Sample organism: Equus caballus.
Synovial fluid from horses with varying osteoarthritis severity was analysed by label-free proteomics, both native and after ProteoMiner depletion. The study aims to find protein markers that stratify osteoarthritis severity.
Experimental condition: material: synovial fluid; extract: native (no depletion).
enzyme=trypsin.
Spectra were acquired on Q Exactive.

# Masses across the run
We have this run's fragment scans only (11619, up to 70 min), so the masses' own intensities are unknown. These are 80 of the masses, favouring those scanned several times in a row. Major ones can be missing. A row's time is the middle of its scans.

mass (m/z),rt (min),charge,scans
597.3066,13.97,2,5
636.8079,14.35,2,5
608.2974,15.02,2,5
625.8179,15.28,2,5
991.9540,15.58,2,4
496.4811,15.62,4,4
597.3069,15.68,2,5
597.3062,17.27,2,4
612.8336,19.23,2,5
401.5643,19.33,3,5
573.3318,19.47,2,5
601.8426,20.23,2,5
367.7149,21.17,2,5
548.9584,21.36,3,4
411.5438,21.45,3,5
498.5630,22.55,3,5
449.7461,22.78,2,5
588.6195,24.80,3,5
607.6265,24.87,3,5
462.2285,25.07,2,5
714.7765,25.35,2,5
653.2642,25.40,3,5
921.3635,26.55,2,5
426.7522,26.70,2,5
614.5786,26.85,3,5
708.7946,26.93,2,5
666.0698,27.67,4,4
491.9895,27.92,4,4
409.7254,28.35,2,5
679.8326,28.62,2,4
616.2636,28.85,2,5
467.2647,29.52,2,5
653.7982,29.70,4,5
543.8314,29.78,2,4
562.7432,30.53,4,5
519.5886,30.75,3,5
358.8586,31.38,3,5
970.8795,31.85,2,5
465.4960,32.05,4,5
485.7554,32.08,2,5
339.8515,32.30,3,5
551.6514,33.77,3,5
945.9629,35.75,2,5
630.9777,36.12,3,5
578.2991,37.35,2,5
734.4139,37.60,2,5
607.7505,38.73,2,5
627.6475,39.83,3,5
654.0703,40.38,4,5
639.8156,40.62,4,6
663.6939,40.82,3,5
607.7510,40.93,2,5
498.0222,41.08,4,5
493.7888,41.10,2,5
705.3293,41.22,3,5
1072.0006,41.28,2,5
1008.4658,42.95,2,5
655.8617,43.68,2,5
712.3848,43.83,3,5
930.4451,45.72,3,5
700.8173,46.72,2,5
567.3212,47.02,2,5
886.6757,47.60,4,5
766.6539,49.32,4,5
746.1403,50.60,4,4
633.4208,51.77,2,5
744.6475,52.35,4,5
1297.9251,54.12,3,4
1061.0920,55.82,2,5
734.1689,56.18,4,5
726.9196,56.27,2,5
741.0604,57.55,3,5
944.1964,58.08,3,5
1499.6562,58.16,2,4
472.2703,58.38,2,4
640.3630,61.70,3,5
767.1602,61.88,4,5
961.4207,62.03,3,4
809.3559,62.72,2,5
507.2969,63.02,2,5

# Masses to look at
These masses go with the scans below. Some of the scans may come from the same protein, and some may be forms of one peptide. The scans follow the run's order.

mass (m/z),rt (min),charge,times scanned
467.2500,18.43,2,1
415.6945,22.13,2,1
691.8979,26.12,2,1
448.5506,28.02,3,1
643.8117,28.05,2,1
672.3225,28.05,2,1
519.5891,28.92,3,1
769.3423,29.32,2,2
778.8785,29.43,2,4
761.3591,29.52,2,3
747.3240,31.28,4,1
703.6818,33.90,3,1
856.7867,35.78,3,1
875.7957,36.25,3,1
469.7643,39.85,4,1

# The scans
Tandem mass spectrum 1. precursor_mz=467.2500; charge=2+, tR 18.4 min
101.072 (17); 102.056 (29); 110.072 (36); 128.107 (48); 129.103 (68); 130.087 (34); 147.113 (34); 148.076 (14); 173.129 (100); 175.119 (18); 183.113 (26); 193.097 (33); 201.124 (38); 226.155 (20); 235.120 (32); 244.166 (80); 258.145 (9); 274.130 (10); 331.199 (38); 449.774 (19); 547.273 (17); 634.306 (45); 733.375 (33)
Peak labels:
102.056 imm E
129.103 y1-H2O
130.087 y1-NH3
147.113 y1
173.129 a2
183.113 b2-H2O
201.124 b2
226.155 y2-H2O
244.166 y2
331.199 y3
547.273 y5
634.306 y6
733.375 y7
What it could be:
1. VTVSSESPK (confidence 99%)

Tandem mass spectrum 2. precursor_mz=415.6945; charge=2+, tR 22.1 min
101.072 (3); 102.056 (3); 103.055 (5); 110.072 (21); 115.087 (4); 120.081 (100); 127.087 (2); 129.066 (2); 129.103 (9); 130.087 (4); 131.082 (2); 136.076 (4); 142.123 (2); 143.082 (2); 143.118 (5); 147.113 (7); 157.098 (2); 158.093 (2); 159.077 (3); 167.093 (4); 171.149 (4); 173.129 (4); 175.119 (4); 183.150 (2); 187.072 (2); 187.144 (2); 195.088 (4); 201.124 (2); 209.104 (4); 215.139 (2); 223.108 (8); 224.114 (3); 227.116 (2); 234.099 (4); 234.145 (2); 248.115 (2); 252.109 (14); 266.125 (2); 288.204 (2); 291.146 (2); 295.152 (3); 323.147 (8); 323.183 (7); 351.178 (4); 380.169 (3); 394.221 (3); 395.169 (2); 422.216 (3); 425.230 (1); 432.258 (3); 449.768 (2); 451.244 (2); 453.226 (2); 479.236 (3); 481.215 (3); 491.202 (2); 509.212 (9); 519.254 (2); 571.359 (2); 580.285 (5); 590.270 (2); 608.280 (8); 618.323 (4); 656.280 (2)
Peak labels:
101.072 AG-CO internal
102.056 imm E
110.072 imm H
120.081 imm F
129.066 AG internal
129.103 a2
157.098 b2
159.077 GE-CO internal
167.093 GH-CO internal
187.072 GE internal
195.088 GH internal
209.104 HA internal
223.108 y2
252.109 GGH internal
266.125 GHA internal
323.147 GGHA internal
323.183 a4
351.178 b4
394.221 a5
395.169 HAGE internal
422.216 b5
451.244 a6
479.236 b6
580.285 a7
590.270 b7-H2O
608.280 b7
656.280 y7-H2O
What it could be:
1. VGGHAGEFG (confidence 60%)

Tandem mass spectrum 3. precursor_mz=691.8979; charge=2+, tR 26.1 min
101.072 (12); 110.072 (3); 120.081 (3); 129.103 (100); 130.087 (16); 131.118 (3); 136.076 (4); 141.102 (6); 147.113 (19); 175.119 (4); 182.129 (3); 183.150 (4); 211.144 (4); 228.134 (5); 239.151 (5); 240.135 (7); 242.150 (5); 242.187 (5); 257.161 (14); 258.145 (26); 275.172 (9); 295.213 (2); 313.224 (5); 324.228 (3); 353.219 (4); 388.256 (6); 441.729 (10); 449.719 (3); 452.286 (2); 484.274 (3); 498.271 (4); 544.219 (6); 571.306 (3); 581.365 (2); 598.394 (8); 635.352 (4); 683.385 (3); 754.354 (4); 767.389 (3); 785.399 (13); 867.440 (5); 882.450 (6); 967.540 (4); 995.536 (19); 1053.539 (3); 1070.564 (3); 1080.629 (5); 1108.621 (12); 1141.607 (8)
Peak labels:
101.072 imm Q
175.119 y1
242.187 b2
295.213 b3-H2O
313.224 b3
571.306 y11^2+
683.385 precursor-NH3^2+
1053.539 y10-NH3
1070.564 y10
1080.629 b11
1141.607 y11
What it could be:
1. KLAPK(cam)ASGAAQQR (confidence 35%)

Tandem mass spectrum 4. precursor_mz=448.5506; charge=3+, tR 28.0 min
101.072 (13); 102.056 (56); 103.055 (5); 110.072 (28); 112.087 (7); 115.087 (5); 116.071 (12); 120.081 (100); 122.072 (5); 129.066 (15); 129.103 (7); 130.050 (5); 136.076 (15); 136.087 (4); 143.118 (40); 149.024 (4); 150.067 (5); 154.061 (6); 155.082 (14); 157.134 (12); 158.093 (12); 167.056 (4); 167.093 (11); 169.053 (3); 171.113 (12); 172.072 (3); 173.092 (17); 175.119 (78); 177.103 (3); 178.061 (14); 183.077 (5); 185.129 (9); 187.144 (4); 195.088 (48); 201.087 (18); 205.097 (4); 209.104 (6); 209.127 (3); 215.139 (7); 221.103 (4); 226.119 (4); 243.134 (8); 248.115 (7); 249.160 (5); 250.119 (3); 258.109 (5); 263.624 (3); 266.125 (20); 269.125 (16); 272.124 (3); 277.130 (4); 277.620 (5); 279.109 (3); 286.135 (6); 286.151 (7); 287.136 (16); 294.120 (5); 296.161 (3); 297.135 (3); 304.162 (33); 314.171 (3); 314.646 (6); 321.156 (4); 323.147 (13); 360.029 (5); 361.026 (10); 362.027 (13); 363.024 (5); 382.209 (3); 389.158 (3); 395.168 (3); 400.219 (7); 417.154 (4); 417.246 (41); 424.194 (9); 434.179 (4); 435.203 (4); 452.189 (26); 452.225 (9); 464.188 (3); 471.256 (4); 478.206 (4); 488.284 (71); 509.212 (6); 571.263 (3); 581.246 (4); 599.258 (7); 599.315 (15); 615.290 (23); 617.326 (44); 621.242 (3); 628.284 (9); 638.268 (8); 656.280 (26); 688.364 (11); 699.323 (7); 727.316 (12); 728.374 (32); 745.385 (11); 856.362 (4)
Peak labels:
101.072 AG-CO internal
102.056 imm E
110.072 imm H
112.087 imm R-NH3
120.081 imm F
129.066 AG internal
157.134 AL-CO internal
158.093 y1-NH3
167.093 a2
173.092 AE-CO internal
175.119 y1
177.103 FG-CO internal
183.077 AE-H2O internal
185.129 AL internal
195.088 b2
201.087 AE internal
205.097 FG internal
209.104 HA internal
209.127 y3^2+
215.139 LE-CO internal
243.134 LE internal
248.115 b3-H2O
258.109 AGE internal
266.125 b3
272.124 AEA internal
286.151 y2-H2O
287.136 y2-NH3
296.161 EAL-H2O internal
304.162 y2
314.171 EAL internal
323.147 b4
395.168 HAGE internal
400.219 y3-NH3
417.246 y3
424.194 a5
434.179 b5-H2O
452.189 b5
471.256 y4-NH3
488.284 y4
571.263 a6
581.246 b6-H2O
599.258 b6
599.315 y5-H2O
617.326 y5
628.284 a7
638.268 b7-H2O
656.280 b7
688.364 y6
699.323 a8
727.316 b8
745.385 y7
856.362 b9
What it could be:
1. GHAGEFGAEALER (confidence 99%)

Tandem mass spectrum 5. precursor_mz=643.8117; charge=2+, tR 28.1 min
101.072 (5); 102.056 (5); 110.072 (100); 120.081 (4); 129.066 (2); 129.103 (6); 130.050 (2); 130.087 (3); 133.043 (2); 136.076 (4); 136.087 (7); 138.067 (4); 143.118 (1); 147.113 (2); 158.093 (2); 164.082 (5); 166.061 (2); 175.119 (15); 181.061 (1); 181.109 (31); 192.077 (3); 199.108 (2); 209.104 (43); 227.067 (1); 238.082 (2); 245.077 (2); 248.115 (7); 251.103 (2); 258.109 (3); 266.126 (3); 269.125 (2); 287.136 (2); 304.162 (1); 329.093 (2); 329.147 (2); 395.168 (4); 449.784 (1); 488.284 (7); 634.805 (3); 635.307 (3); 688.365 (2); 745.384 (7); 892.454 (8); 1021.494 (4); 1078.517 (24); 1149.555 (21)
Against scan 4, this peptide measures about 57.02 Da lighter. Shared peaks include that scan's y1, y2, y4, y6 and y7. Moved by the same mass: scan 4's b3 to 209.104 (b2 here), b4 to 266.126 (b3 here), b5 to 395.168 (b4 here).
Peak labels:
101.072 AG-CO internal
102.056 imm E
110.072 imm H
120.081 imm F
129.066 AG internal
158.093 y1-NH3
175.119 y1
181.109 a2
209.104 b2
248.115 b3-H2O
258.109 AGE internal
266.126 b3
287.136 y2-NH3
304.162 y2
329.147 GAEA internal
395.168 b4
488.284 y4
634.805 precursor-H2O^2+
635.307 precursor-H2O^2+ isotope
688.365 y6
745.384 y7
892.454 y8
1021.494 y9
1078.517 y10
1149.555 y11
What it could be:
1. HAGEFGAEALER (confidence 99%)

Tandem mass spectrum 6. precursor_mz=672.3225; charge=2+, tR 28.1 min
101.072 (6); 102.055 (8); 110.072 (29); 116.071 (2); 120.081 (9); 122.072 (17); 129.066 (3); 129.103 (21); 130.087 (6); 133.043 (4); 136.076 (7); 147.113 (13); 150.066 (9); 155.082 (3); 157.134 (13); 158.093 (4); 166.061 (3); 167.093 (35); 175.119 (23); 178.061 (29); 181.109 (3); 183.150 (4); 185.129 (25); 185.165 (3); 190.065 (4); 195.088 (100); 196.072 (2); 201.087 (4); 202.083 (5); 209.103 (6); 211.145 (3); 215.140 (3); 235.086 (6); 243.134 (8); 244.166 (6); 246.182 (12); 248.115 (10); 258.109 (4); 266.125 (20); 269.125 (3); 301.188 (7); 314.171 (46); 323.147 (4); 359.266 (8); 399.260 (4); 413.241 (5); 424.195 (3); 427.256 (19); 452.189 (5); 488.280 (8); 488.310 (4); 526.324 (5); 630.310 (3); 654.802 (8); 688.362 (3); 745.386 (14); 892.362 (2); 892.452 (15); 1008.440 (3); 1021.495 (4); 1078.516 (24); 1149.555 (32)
The same neutral mass as scan 4, in a different charge state and at about the same time. The peaks in common include scan 4's b2, b3, b4, b5, y1, y4, y6 and y7.
Peak labels:
101.072 AG-CO internal
102.055 imm E
110.072 imm H
120.081 imm F
129.066 AG internal
157.134 AL-CO internal
158.093 y1-NH3
167.093 a2
175.119 y1
181.109 HA-CO internal
185.129 AL internal
195.088 b2
201.087 AE internal
209.103 HA internal
215.140 LE-CO internal
243.134 LE internal
248.115 b3-H2O
258.109 AGE internal
266.125 b3
314.171 EAL internal
323.147 b4
424.195 a5
452.189 b5
488.280 y4
688.362 y6
745.386 y7
892.452 y8
1021.495 y9
1078.516 y10
1149.555 y11
What it could be:
1. GHAGEFGAEALER (confidence 99%)

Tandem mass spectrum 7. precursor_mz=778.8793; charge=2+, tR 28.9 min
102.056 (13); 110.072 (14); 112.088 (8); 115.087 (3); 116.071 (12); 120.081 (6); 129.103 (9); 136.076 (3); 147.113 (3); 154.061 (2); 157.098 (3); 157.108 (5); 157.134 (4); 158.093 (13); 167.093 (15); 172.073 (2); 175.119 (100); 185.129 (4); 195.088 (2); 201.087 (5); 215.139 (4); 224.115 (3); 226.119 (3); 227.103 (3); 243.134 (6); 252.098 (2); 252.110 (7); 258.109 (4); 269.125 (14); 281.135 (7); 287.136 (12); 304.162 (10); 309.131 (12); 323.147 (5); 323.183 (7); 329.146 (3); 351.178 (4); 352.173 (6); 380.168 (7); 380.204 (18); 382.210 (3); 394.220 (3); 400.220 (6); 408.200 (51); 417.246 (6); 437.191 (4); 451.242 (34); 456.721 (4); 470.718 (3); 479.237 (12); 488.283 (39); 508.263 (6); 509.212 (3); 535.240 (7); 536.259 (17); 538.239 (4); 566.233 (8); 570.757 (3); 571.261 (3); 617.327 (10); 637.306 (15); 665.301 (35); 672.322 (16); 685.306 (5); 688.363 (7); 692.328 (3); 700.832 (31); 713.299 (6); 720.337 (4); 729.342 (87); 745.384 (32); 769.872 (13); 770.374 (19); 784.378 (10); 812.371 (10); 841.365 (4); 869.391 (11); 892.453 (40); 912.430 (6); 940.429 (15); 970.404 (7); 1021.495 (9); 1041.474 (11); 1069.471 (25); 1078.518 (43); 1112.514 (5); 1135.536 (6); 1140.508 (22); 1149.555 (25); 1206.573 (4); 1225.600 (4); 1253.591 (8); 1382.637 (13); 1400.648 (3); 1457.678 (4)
Against scan 6, the neutral mass is about 213.11 Da heavier. The peaks in common include that scan's y1, y4, y6, y7, y8, y9, y10 and y11. Shifted by that mass: scan 6's b2 to 408.200 (b4 here), b3 to 479.237 (b5 here), b4 to 536.259 (b6 here), b5 to 665.301 (b7 here).
Peak labels:
102.056 imm E
110.072 imm H
112.088 imm R-NH3
120.081 imm F
129.103 a2
157.098 b2
157.108 y1-H2O
157.134 AL-CO internal
158.093 y1-NH3
175.119 y1
185.129 AL internal
201.087 AE internal
215.139 LE-CO internal
224.115 GH(cam)-CO internal
243.134 LE internal
252.110 GH(cam) internal
258.109 AGE internal
287.136 y2-NH3
304.162 y2
309.131 GGH(cam) internal
323.147 GH(cam)A internal
329.146 GAEA internal
380.168 GGH(cam)A internal
380.204 a4
400.220 y3-NH3
408.200 b4
417.246 y3
451.242 a5
470.718 b10^2+
479.237 b5
488.283 y4
508.263 a6
535.240 b11^2+
536.259 b6
570.757 b12^2+
571.261 b12^2+ isotope
617.327 y5
637.306 a7
665.301 b7
672.322 y12^2+
688.363 y6
700.832 y13^2+
720.337 y14-H2O^2+
729.342 y14^2+
745.384 y7
769.872 precursor-H2O^2+
770.374 precursor-H2O^2+ isotope
784.378 a8
812.371 b8
869.391 b9
892.453 y8
912.430 a10
940.429 b10
1021.495 y9
1041.474 a11
1069.471 b11
1078.518 y10
1112.514 a12
1140.508 b12
1149.555 y11
1225.600 a13
1253.591 b13
1382.637 b14
1400.648 y13
1457.678 y14
What it could be:
1. VGGH(cam)AGEFGAEALER (confidence 75%)

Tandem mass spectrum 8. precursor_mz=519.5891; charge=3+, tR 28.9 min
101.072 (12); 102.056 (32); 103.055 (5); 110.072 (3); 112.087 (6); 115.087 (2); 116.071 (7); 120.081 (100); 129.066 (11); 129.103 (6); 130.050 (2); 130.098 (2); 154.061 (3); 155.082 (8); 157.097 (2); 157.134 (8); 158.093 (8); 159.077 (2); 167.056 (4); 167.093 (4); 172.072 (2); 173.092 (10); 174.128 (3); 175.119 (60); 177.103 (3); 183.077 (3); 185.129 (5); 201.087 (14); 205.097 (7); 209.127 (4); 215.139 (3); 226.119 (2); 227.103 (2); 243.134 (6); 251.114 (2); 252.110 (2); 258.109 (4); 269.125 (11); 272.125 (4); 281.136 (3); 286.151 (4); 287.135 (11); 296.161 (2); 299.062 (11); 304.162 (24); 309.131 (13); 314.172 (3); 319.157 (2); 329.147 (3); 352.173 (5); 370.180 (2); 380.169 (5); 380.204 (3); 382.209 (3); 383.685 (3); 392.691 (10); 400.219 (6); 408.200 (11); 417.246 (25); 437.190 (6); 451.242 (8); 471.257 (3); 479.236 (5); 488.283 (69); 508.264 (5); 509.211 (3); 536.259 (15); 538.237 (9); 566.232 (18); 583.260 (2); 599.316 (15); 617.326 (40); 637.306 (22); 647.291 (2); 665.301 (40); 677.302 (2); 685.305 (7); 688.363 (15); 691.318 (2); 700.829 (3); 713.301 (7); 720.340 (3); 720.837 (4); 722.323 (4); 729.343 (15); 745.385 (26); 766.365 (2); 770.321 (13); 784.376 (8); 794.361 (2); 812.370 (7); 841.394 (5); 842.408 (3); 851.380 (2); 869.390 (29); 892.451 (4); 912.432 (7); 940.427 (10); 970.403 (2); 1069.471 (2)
Against scan 6, the neutral mass is about 213.12 Da heavier. Recurring here: scan 6's y1, y4, y6, y7 and y8. Moved by the same mass: that scan's b2 to 408.200 (b4 here), b3 to 479.236 (b5 here), b4 to 536.259 (b6 here), b5 to 665.301 (b7 here).
Peak labels:
101.072 AG-CO internal
102.056 imm E
110.072 imm H
112.087 imm R-NH3
120.081 imm F
129.066 AG internal
129.103 a2
157.097 b2
157.134 AL-CO internal
158.093 y1-NH3
173.092 AE-CO internal
175.119 y1
177.103 FG-CO internal
183.077 AE-H2O internal
185.129 AL internal
201.087 AE internal
205.097 FG internal
209.127 y3^2+
215.139 LE-CO internal
243.134 LE internal
252.110 GH(cam) internal
258.109 AGE internal
272.125 AEA internal
286.151 y2-H2O
287.135 y2-NH3
296.161 EAL-H2O internal
304.162 y2
309.131 GGH(cam) internal
314.172 EAL internal
329.147 GAEA internal
380.169 GGH(cam)A internal
380.204 a4
400.219 y3-NH3
408.200 b4
417.246 y3
451.242 a5
471.257 y4-NH3
479.236 b5
488.283 y4
508.264 a6
536.259 b6
599.316 y5-H2O
617.326 y5
637.306 a7
647.291 b7-H2O
665.301 b7
688.363 y6
700.829 y13^2+
720.340 y14-H2O^2+
720.837 y14-NH3^2+
729.343 y14^2+
745.385 y7
784.376 a8
794.361 b8-H2O
812.370 b8
841.394 a9
851.380 b9-H2O
869.390 b9
892.451 y8
912.432 a10
940.427 b10
1069.471 b11
What it could be:
1. VGGH(cam)AGEFGAEALER (confidence 55%)
2. (cam)-VGGHAGEFGAEALER (confidence 15%)

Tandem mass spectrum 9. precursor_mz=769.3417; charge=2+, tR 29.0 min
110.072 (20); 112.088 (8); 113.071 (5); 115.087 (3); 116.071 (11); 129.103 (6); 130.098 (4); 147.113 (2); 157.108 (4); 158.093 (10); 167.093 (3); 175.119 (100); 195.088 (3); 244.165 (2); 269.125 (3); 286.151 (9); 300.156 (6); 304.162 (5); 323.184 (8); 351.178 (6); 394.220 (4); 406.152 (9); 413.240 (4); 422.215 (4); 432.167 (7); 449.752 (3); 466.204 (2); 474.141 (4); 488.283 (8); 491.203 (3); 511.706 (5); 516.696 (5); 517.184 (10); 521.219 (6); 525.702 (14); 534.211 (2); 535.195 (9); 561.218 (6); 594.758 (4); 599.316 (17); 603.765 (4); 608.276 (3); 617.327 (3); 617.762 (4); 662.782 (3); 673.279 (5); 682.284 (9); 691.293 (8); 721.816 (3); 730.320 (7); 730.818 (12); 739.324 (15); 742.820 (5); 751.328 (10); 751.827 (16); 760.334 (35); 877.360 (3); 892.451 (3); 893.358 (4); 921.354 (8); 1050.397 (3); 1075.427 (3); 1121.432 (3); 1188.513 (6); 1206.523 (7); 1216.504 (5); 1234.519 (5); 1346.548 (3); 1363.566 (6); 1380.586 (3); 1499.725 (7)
Against scan 6, the neutral mass is about 194.04 Da heavier. Shared peaks include scan 6's y1, y4 and y8.
Peak labels:
110.072 imm H
112.088 imm R-NH3
129.103 a2
157.108 y1-H2O
158.093 y1-NH3
167.093 GH-CO internal
175.119 y1
195.088 GH internal
286.151 y2-H2O
304.162 y2
323.184 a4
351.178 b4
394.220 a5
422.215 b5
488.283 y4
516.696 b11-H2O^2+
521.219 y9-H2O^2+
525.702 b11^2+
561.218 b12^2+
599.316 y5-H2O
617.327 y5
617.762 b13^2+
662.782 y12^2+
673.279 b14-H2O^2+
682.284 b14^2+
691.293 y13^2+
760.334 precursor-H2O^2+
892.451 y8
893.358 a10
921.354 b10
1050.397 b11
1121.432 b12
1206.523 a13
1216.504 b13-H2O
1234.519 b13
1363.566 b14
What it could be:
1. VGGHAGEFGAEALER with a calcium ion in place of two protons (+37.947 Da); the site is not settled (confidence 90%)

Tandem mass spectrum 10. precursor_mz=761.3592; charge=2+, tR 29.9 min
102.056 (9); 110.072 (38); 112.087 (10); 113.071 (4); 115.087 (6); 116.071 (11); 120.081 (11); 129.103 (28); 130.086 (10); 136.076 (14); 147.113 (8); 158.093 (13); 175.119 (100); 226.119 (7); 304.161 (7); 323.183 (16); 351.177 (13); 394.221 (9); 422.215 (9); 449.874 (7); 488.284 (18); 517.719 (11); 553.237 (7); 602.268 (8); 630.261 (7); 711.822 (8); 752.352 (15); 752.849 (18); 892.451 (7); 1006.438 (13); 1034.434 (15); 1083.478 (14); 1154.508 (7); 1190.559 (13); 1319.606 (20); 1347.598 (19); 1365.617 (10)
Relative to scan 9, this peptide measures about 15.96 Da lighter. The peaks in common include that scan's b4, b5, y1, y2, y4 and y8. Shifted by that mass, divided by the ion's charge: scan 9's b11 to 1034.434, b11^2+ to 517.719, b12^2+ to 553.237, b14 to 1347.598.
Peak labels:
102.056 imm E
110.072 imm H
112.087 imm R-NH3
120.081 imm F
129.103 a2
158.093 y1-NH3
175.119 y1
304.161 y2
323.183 a4
351.177 b4
394.221 a5
422.215 b5
488.284 y4
517.719 b11^2+
553.237 b12^2+
602.268 a7
630.261 b7
711.822 y14^2+
752.352 precursor-H2O^2+
752.849 precursor-NH3^2+
892.451 y8
1006.438 a11
1034.434 b11
1083.478 y10-NH3
1154.508 y11-NH3
1319.606 a14
1347.598 b14
1365.617 y13
What it could be:
1. VGGHAGEFGAEALER plus a sodium ion in place of a proton (+21.982 Da), site not determined (confidence 90%)

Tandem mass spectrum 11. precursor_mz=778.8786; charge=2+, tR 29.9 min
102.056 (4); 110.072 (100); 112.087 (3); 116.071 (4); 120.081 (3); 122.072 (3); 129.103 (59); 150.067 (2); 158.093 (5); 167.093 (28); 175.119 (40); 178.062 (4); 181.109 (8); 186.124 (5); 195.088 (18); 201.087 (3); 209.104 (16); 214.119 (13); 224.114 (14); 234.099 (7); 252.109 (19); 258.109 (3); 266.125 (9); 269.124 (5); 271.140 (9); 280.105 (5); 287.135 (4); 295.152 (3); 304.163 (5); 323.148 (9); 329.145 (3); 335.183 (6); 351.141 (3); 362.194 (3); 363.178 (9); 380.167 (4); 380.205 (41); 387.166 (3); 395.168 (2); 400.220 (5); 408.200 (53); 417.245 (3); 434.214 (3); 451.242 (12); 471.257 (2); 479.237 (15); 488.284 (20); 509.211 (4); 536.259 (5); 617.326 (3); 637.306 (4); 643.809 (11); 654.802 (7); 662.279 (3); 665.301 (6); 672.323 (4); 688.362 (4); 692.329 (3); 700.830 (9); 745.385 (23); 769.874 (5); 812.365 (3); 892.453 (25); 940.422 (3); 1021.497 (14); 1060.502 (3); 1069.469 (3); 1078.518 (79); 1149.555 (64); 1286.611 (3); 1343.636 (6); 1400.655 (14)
Compared with scan 9, this peptide measures about 19.07 Da heavier. The peaks in common include scan 9's y1, y2, y4, y5 and y8. Shifted by that mass, divided by the ion's charge: scan 9's b10 to 940.422, b11 to 1069.469, y12^2+ to 672.323 (y13^2+ here), y13^2+ to 700.830 (y14^2+ here).
Peak labels:
102.056 imm E
110.072 imm H
112.087 imm R-NH3
120.081 imm F
129.103 a1
158.093 y1-NH3
167.093 GH-CO internal
175.119 y1
181.109 HA-CO internal
186.124 a2
195.088 GH internal
201.087 AE internal
209.104 HA internal
214.119 b2
252.109 GGH internal
258.109 AGE internal
266.125 GHA internal
271.140 b3
287.135 y2-NH3
304.163 y2
323.148 GGHA internal
329.145 GAEA internal
380.205 a4
395.168 HAGE internal
400.220 y3-NH3
408.200 b4
417.245 y3
451.242 a5
471.257 y4-NH3
479.237 b5
488.284 y4
536.259 b6
617.326 y5
637.306 a7
643.809 y12^2+
665.301 b7
672.323 y13^2+
688.362 y6
700.830 y14^2+
745.385 y7
769.874 precursor-H2O^2+
812.365 b8
892.453 y8
940.422 b10
1021.497 y9
1060.502 y10-H2O
1069.469 b11
1078.518 y10
1149.555 y11
1286.611 y12
1343.636 y13
1400.655 y14
What it could be:
1. (cam)-VGGHAGEFGAEALER (confidence 90%)

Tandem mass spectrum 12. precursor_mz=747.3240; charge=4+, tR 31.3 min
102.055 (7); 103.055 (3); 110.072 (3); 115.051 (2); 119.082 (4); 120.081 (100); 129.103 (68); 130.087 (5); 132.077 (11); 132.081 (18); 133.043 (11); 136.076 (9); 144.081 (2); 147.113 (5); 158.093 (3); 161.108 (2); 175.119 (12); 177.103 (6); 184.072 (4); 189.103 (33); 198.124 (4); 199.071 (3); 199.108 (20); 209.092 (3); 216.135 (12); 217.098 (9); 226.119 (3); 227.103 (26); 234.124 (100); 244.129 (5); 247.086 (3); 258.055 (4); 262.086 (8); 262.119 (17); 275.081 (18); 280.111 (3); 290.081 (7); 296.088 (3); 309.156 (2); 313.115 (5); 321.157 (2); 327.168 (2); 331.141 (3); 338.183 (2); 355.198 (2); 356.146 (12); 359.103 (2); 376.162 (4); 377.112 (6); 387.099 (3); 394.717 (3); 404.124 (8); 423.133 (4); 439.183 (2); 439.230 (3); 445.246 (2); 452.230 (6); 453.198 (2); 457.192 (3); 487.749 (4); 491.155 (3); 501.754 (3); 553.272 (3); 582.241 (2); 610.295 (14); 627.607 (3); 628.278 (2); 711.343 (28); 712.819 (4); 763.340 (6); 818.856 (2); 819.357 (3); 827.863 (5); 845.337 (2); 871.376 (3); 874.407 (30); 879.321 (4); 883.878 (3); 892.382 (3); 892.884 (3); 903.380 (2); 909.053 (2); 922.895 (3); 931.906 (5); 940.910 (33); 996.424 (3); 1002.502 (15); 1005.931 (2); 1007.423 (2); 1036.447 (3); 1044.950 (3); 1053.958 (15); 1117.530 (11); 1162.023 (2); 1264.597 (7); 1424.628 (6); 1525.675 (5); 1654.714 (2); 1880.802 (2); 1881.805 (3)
Peak labels:
102.055 imm E
115.051 b1
120.081 imm F
133.043 imm C(cam)
136.076 imm Y
158.093 y1-NH3
175.119 y1
198.124 SK-H2O internal
199.108 PE-CO internal
209.092 PE-H2O internal
216.135 SK internal
227.103 PE internal
234.124 a2
244.129 DK internal
247.086 NC(cam)-CO internal
262.086 TC(cam) internal
262.119 b2
275.081 NC(cam) internal
290.081 C(cam)E internal
321.157 y2-NH3
338.183 y2
355.198 KPE internal
356.146 EPE internal
359.103 C(cam)ES-H2O internal
376.162 b3
377.112 C(cam)ES internal
404.124 NC(cam)E internal
423.133 C(cam)FD internal
439.230 y3
453.198 PEPE internal
457.192 PEET internal
491.155 NC(cam)ES internal
501.754 y8^2+
553.272 y4
582.241 PEPEE internal
610.295 y5
627.607 y15^3+
711.343 y6
712.819 y11^2+
763.340 y12^2+
818.856 y13-H2O^2+
819.357 y13-NH3^2+
827.863 y13^2+
874.407 y7
883.878 y14-NH3^2+
892.382 y14^2+
892.884 y14^2+ isotope
909.053 y22^3+
931.906 y15-H2O^2+
940.910 y15^2+
996.424 y16-H2O^2+
1002.502 y8
1044.950 y17-H2O^2+
1053.958 y17^2+
1117.530 y9
1264.597 y10
1424.628 y11
1525.675 y12
1654.714 y13
1880.802 y15
1881.805 y15 isotope
What it could be:
1. (cam)-GFNC(cam)ESKPEPEETC(cam)FDKYTGNTYR (confidence 85%)

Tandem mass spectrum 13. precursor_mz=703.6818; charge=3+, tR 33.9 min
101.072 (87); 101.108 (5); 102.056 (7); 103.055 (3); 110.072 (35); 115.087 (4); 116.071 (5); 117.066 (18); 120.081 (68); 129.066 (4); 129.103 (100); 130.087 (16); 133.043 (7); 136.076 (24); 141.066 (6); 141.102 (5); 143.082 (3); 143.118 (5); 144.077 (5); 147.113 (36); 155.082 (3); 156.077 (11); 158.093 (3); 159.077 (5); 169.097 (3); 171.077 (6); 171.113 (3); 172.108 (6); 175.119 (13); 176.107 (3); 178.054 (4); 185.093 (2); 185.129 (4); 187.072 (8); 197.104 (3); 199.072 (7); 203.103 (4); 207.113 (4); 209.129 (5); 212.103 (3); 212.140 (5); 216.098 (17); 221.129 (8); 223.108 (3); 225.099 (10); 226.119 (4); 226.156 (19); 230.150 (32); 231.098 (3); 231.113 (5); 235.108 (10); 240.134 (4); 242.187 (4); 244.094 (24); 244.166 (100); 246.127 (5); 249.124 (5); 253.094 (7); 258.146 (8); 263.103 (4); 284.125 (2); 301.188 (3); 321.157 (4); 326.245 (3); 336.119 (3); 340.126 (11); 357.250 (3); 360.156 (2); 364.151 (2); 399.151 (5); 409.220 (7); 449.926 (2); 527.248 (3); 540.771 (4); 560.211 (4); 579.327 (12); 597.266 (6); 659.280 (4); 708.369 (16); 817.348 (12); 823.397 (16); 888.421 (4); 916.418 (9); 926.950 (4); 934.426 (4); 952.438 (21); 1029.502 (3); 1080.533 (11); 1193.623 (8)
Peak labels:
101.108 imm K
102.056 imm E
110.072 imm H
117.066 a1
136.076 imm Y
158.093 y1-NH3
175.119 y1
230.150 a2
240.134 b2-H2O
258.146 b2
321.157 y2-NH3
336.119 DYG internal
340.126 SHD internal
409.220 y3
540.771 y9^2+
579.327 y5
597.266 b5
708.369 y6
817.348 b7
823.397 y7
888.421 a8
916.418 b8
934.426 y8-H2O
952.438 y8
1029.502 b9
1080.533 y9
1193.623 y10
What it could be:
1. (cam)-SLSHDYGVLKEDEGIAYR (confidence 70%)

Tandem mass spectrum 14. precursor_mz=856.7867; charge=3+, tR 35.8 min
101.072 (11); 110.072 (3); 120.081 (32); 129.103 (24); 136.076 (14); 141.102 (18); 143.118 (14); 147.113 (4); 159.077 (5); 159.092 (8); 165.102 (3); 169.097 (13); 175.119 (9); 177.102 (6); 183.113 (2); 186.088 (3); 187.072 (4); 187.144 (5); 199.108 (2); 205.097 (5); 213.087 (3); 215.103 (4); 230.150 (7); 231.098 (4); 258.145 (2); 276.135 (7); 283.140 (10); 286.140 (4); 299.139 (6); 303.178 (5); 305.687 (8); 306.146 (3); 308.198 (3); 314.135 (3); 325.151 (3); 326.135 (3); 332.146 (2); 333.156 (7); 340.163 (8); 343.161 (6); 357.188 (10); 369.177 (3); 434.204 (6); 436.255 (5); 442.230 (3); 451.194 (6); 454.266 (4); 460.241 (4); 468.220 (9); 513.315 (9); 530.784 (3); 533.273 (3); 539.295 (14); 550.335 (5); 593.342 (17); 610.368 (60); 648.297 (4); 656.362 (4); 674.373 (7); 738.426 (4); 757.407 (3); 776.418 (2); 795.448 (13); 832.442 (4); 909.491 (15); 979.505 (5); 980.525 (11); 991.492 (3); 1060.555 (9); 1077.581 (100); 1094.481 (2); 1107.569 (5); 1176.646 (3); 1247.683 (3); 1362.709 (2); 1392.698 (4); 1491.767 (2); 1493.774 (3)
Peak labels:
101.072 imm Q
120.081 imm F
141.102 PA-CO internal
159.077 TG internal
169.097 PA internal
175.119 y1
177.102 GF-CO internal
186.088 AN internal
187.072 DA internal
205.097 GF internal
213.087 TE-H2O internal
215.103 VD internal
230.150 b2
231.098 TE internal
276.135 FQ internal
283.140 PAN internal
286.140 VDA internal
303.178 y2
305.687 y5^2+
306.146 TGF internal
308.198 PPI internal
314.135 TET-H2O internal
332.146 TET internal
333.156 GFQ internal
340.163 PANG internal
343.161 QVD internal
434.204 TGFQ internal
436.255 QPPI internal
442.230 b4-H2O
460.241 b4
468.220 PANGQ internal
513.315 y4
530.784 y10-NH3^2+
539.295 y10^2+
593.342 y5-NH3
610.368 y5
656.362 b6-H2O
674.373 b6
738.426 y6
757.407 b7-H2O
795.448 y7
832.442 b8
909.491 y8
979.505 b9
980.525 y9
1060.555 y10-NH3
1077.581 y10
1107.569 b10
1176.646 y11
1247.683 y12
1362.709 y13
1392.698 b13
1491.767 b14
What it could be:
1. TKTETITGFQVDAVPANGQPPIQR (confidence 99%)

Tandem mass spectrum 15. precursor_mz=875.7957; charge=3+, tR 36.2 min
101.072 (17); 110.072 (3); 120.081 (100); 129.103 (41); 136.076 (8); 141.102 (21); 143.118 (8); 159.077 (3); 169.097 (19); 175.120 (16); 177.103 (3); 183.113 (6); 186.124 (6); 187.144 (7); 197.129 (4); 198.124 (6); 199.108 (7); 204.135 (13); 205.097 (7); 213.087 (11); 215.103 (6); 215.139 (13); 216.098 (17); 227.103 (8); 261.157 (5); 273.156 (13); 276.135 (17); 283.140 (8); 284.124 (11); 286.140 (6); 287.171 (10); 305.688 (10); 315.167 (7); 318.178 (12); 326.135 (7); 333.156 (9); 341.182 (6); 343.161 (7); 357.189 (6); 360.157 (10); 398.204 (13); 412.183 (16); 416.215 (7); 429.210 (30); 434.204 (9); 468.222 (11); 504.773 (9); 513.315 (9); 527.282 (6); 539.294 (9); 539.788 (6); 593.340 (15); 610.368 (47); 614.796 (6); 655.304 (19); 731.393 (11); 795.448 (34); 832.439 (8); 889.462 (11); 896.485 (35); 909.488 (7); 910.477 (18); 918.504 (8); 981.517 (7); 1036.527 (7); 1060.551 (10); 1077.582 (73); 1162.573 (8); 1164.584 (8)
Peak labels:
101.072 imm Q
120.081 imm F
141.102 PA-CO internal
159.077 b1
169.097 PA internal
175.120 y1
177.103 GF-CO internal
187.144 TI-CO internal
197.129 VP internal
205.097 GF internal
215.103 VD internal
215.139 TI internal
276.135 FQ internal
283.140 PAN internal
286.140 VDA internal
287.171 b2
305.688 y5^2+
333.156 GFQ internal
343.161 QVD internal
434.204 TGFQ internal
468.222 PANGQ internal
513.315 y4
539.294 y10^2+
593.340 y5-NH3
610.368 y5
731.393 b6
795.448 y7
832.439 b7
889.462 b8
909.488 y8
1036.527 b9
1060.551 y10-NH3
1077.582 y10
1164.584 b10
What it could be:
1. (cam)-TKTETITGFQVDAVPANGQPPIQR (confidence 45%)
2. TK(cam)TETITGFQVDAVPANGQPPIQR (confidence 35%)

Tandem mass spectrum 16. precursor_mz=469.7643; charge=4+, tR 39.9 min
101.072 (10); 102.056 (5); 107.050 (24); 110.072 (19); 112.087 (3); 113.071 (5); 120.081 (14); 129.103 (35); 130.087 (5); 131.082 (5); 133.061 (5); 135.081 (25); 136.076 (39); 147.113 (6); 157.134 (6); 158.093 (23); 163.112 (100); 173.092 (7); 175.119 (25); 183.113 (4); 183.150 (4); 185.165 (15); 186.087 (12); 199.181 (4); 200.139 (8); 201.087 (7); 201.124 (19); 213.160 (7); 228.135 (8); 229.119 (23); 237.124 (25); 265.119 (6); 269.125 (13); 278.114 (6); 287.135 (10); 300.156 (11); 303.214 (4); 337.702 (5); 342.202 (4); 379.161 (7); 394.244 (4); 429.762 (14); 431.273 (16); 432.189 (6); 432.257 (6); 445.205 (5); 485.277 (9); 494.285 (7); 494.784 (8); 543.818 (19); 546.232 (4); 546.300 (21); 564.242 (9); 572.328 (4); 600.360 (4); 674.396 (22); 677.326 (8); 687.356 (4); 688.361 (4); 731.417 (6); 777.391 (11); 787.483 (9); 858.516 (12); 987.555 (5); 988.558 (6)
Peak labels:
101.072 imm Q
102.056 imm E
112.087 imm R-NH3
136.076 imm Y
158.093 a2
175.119 y1
186.087 b2
269.125 b3-H2O
287.135 b3
300.156 VEA internal
303.214 y2
337.702 y5^2+
342.202 IVE internal
379.161 TYN internal
394.244 y6^2+
429.762 y7^2+
431.273 y3
432.189 b4-H2O
485.277 y8-H2O^2+
494.285 y8^2+
494.784 y8^2+ isotope
543.818 y9^2+
546.232 b5-H2O
546.300 y4
564.242 b5
600.360 y10^2+
674.396 y5
677.326 b6
787.483 y6
858.516 y7
987.555 y8
988.558 y8 isotope
What it could be:
1. (cam)-GATYNIIVEALKDQKR (confidence 70%)

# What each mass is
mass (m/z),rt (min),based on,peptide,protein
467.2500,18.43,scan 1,VTVSSESPK,IGHM
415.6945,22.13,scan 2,VGGHAGEFG (uncertain),"a variant or close relative of HBA, if the peptide is right"
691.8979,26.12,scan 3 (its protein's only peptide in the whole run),KLAPK(cam)ASGAAQQR (only a guess),"FBXO8, if the peptide is right (rests on one peptide)"
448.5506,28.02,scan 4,GHAGEFGAEALER,a variant or close relative of HBA
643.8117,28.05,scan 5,HAGEFGAEALER,a variant or close relative of HBA
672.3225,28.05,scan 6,GHAGEFGAEALER,a variant or close relative of HBA
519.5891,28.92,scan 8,VGGH(cam)AGEFGAEALER (uncertain),"a variant or close relative of HBA, if the peptide is right"
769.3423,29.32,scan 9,"VGGHAGEFGAEALER, carrying a calcium ion in place of two protons (+37.947 Da) at an undetermined site",a variant or close relative of HBA
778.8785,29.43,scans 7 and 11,(cam)-VGGHAGEFGAEALER,a variant or close relative of HBA
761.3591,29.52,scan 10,"VGGHAGEFGAEALER plus a sodium ion in place of a proton (+21.982 Da), site not determined",a variant or close relative of HBA
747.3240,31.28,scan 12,(cam)-GFNC(cam)ESKPEPEETC(cam)FDKYTGNTYR,FN1
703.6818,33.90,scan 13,(cam)-SLSHDYGVLKEDEGIAYR (uncertain),"PRDX2, if the peptide is right"
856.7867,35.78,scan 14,TKTETITGFQVDAVPANGQPPIQR,FN1
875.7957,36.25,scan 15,(cam)-TKTETITGFQVDAVPANGQPPIQR (only a guess),"FN1, if the peptide is right"
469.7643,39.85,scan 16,(cam)-GATYNIIVEALKDQKR (uncertain),"FN1, if the peptide is right"

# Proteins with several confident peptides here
- Scans 4, 5, 6, 9, 10 and 11: 3 peptides of Hemoglobin subunit alpha (HBA, P01958) or of its close relatives. Scans 2, 7 and 8 may belong here too.
- Scans 12 and 14: 2 peptides of Fibronectin (FN1, Q28377). These scans cover residues 84-107 and 1927-1950 of its 2477 residues. Scans 15 and 16 may belong here too.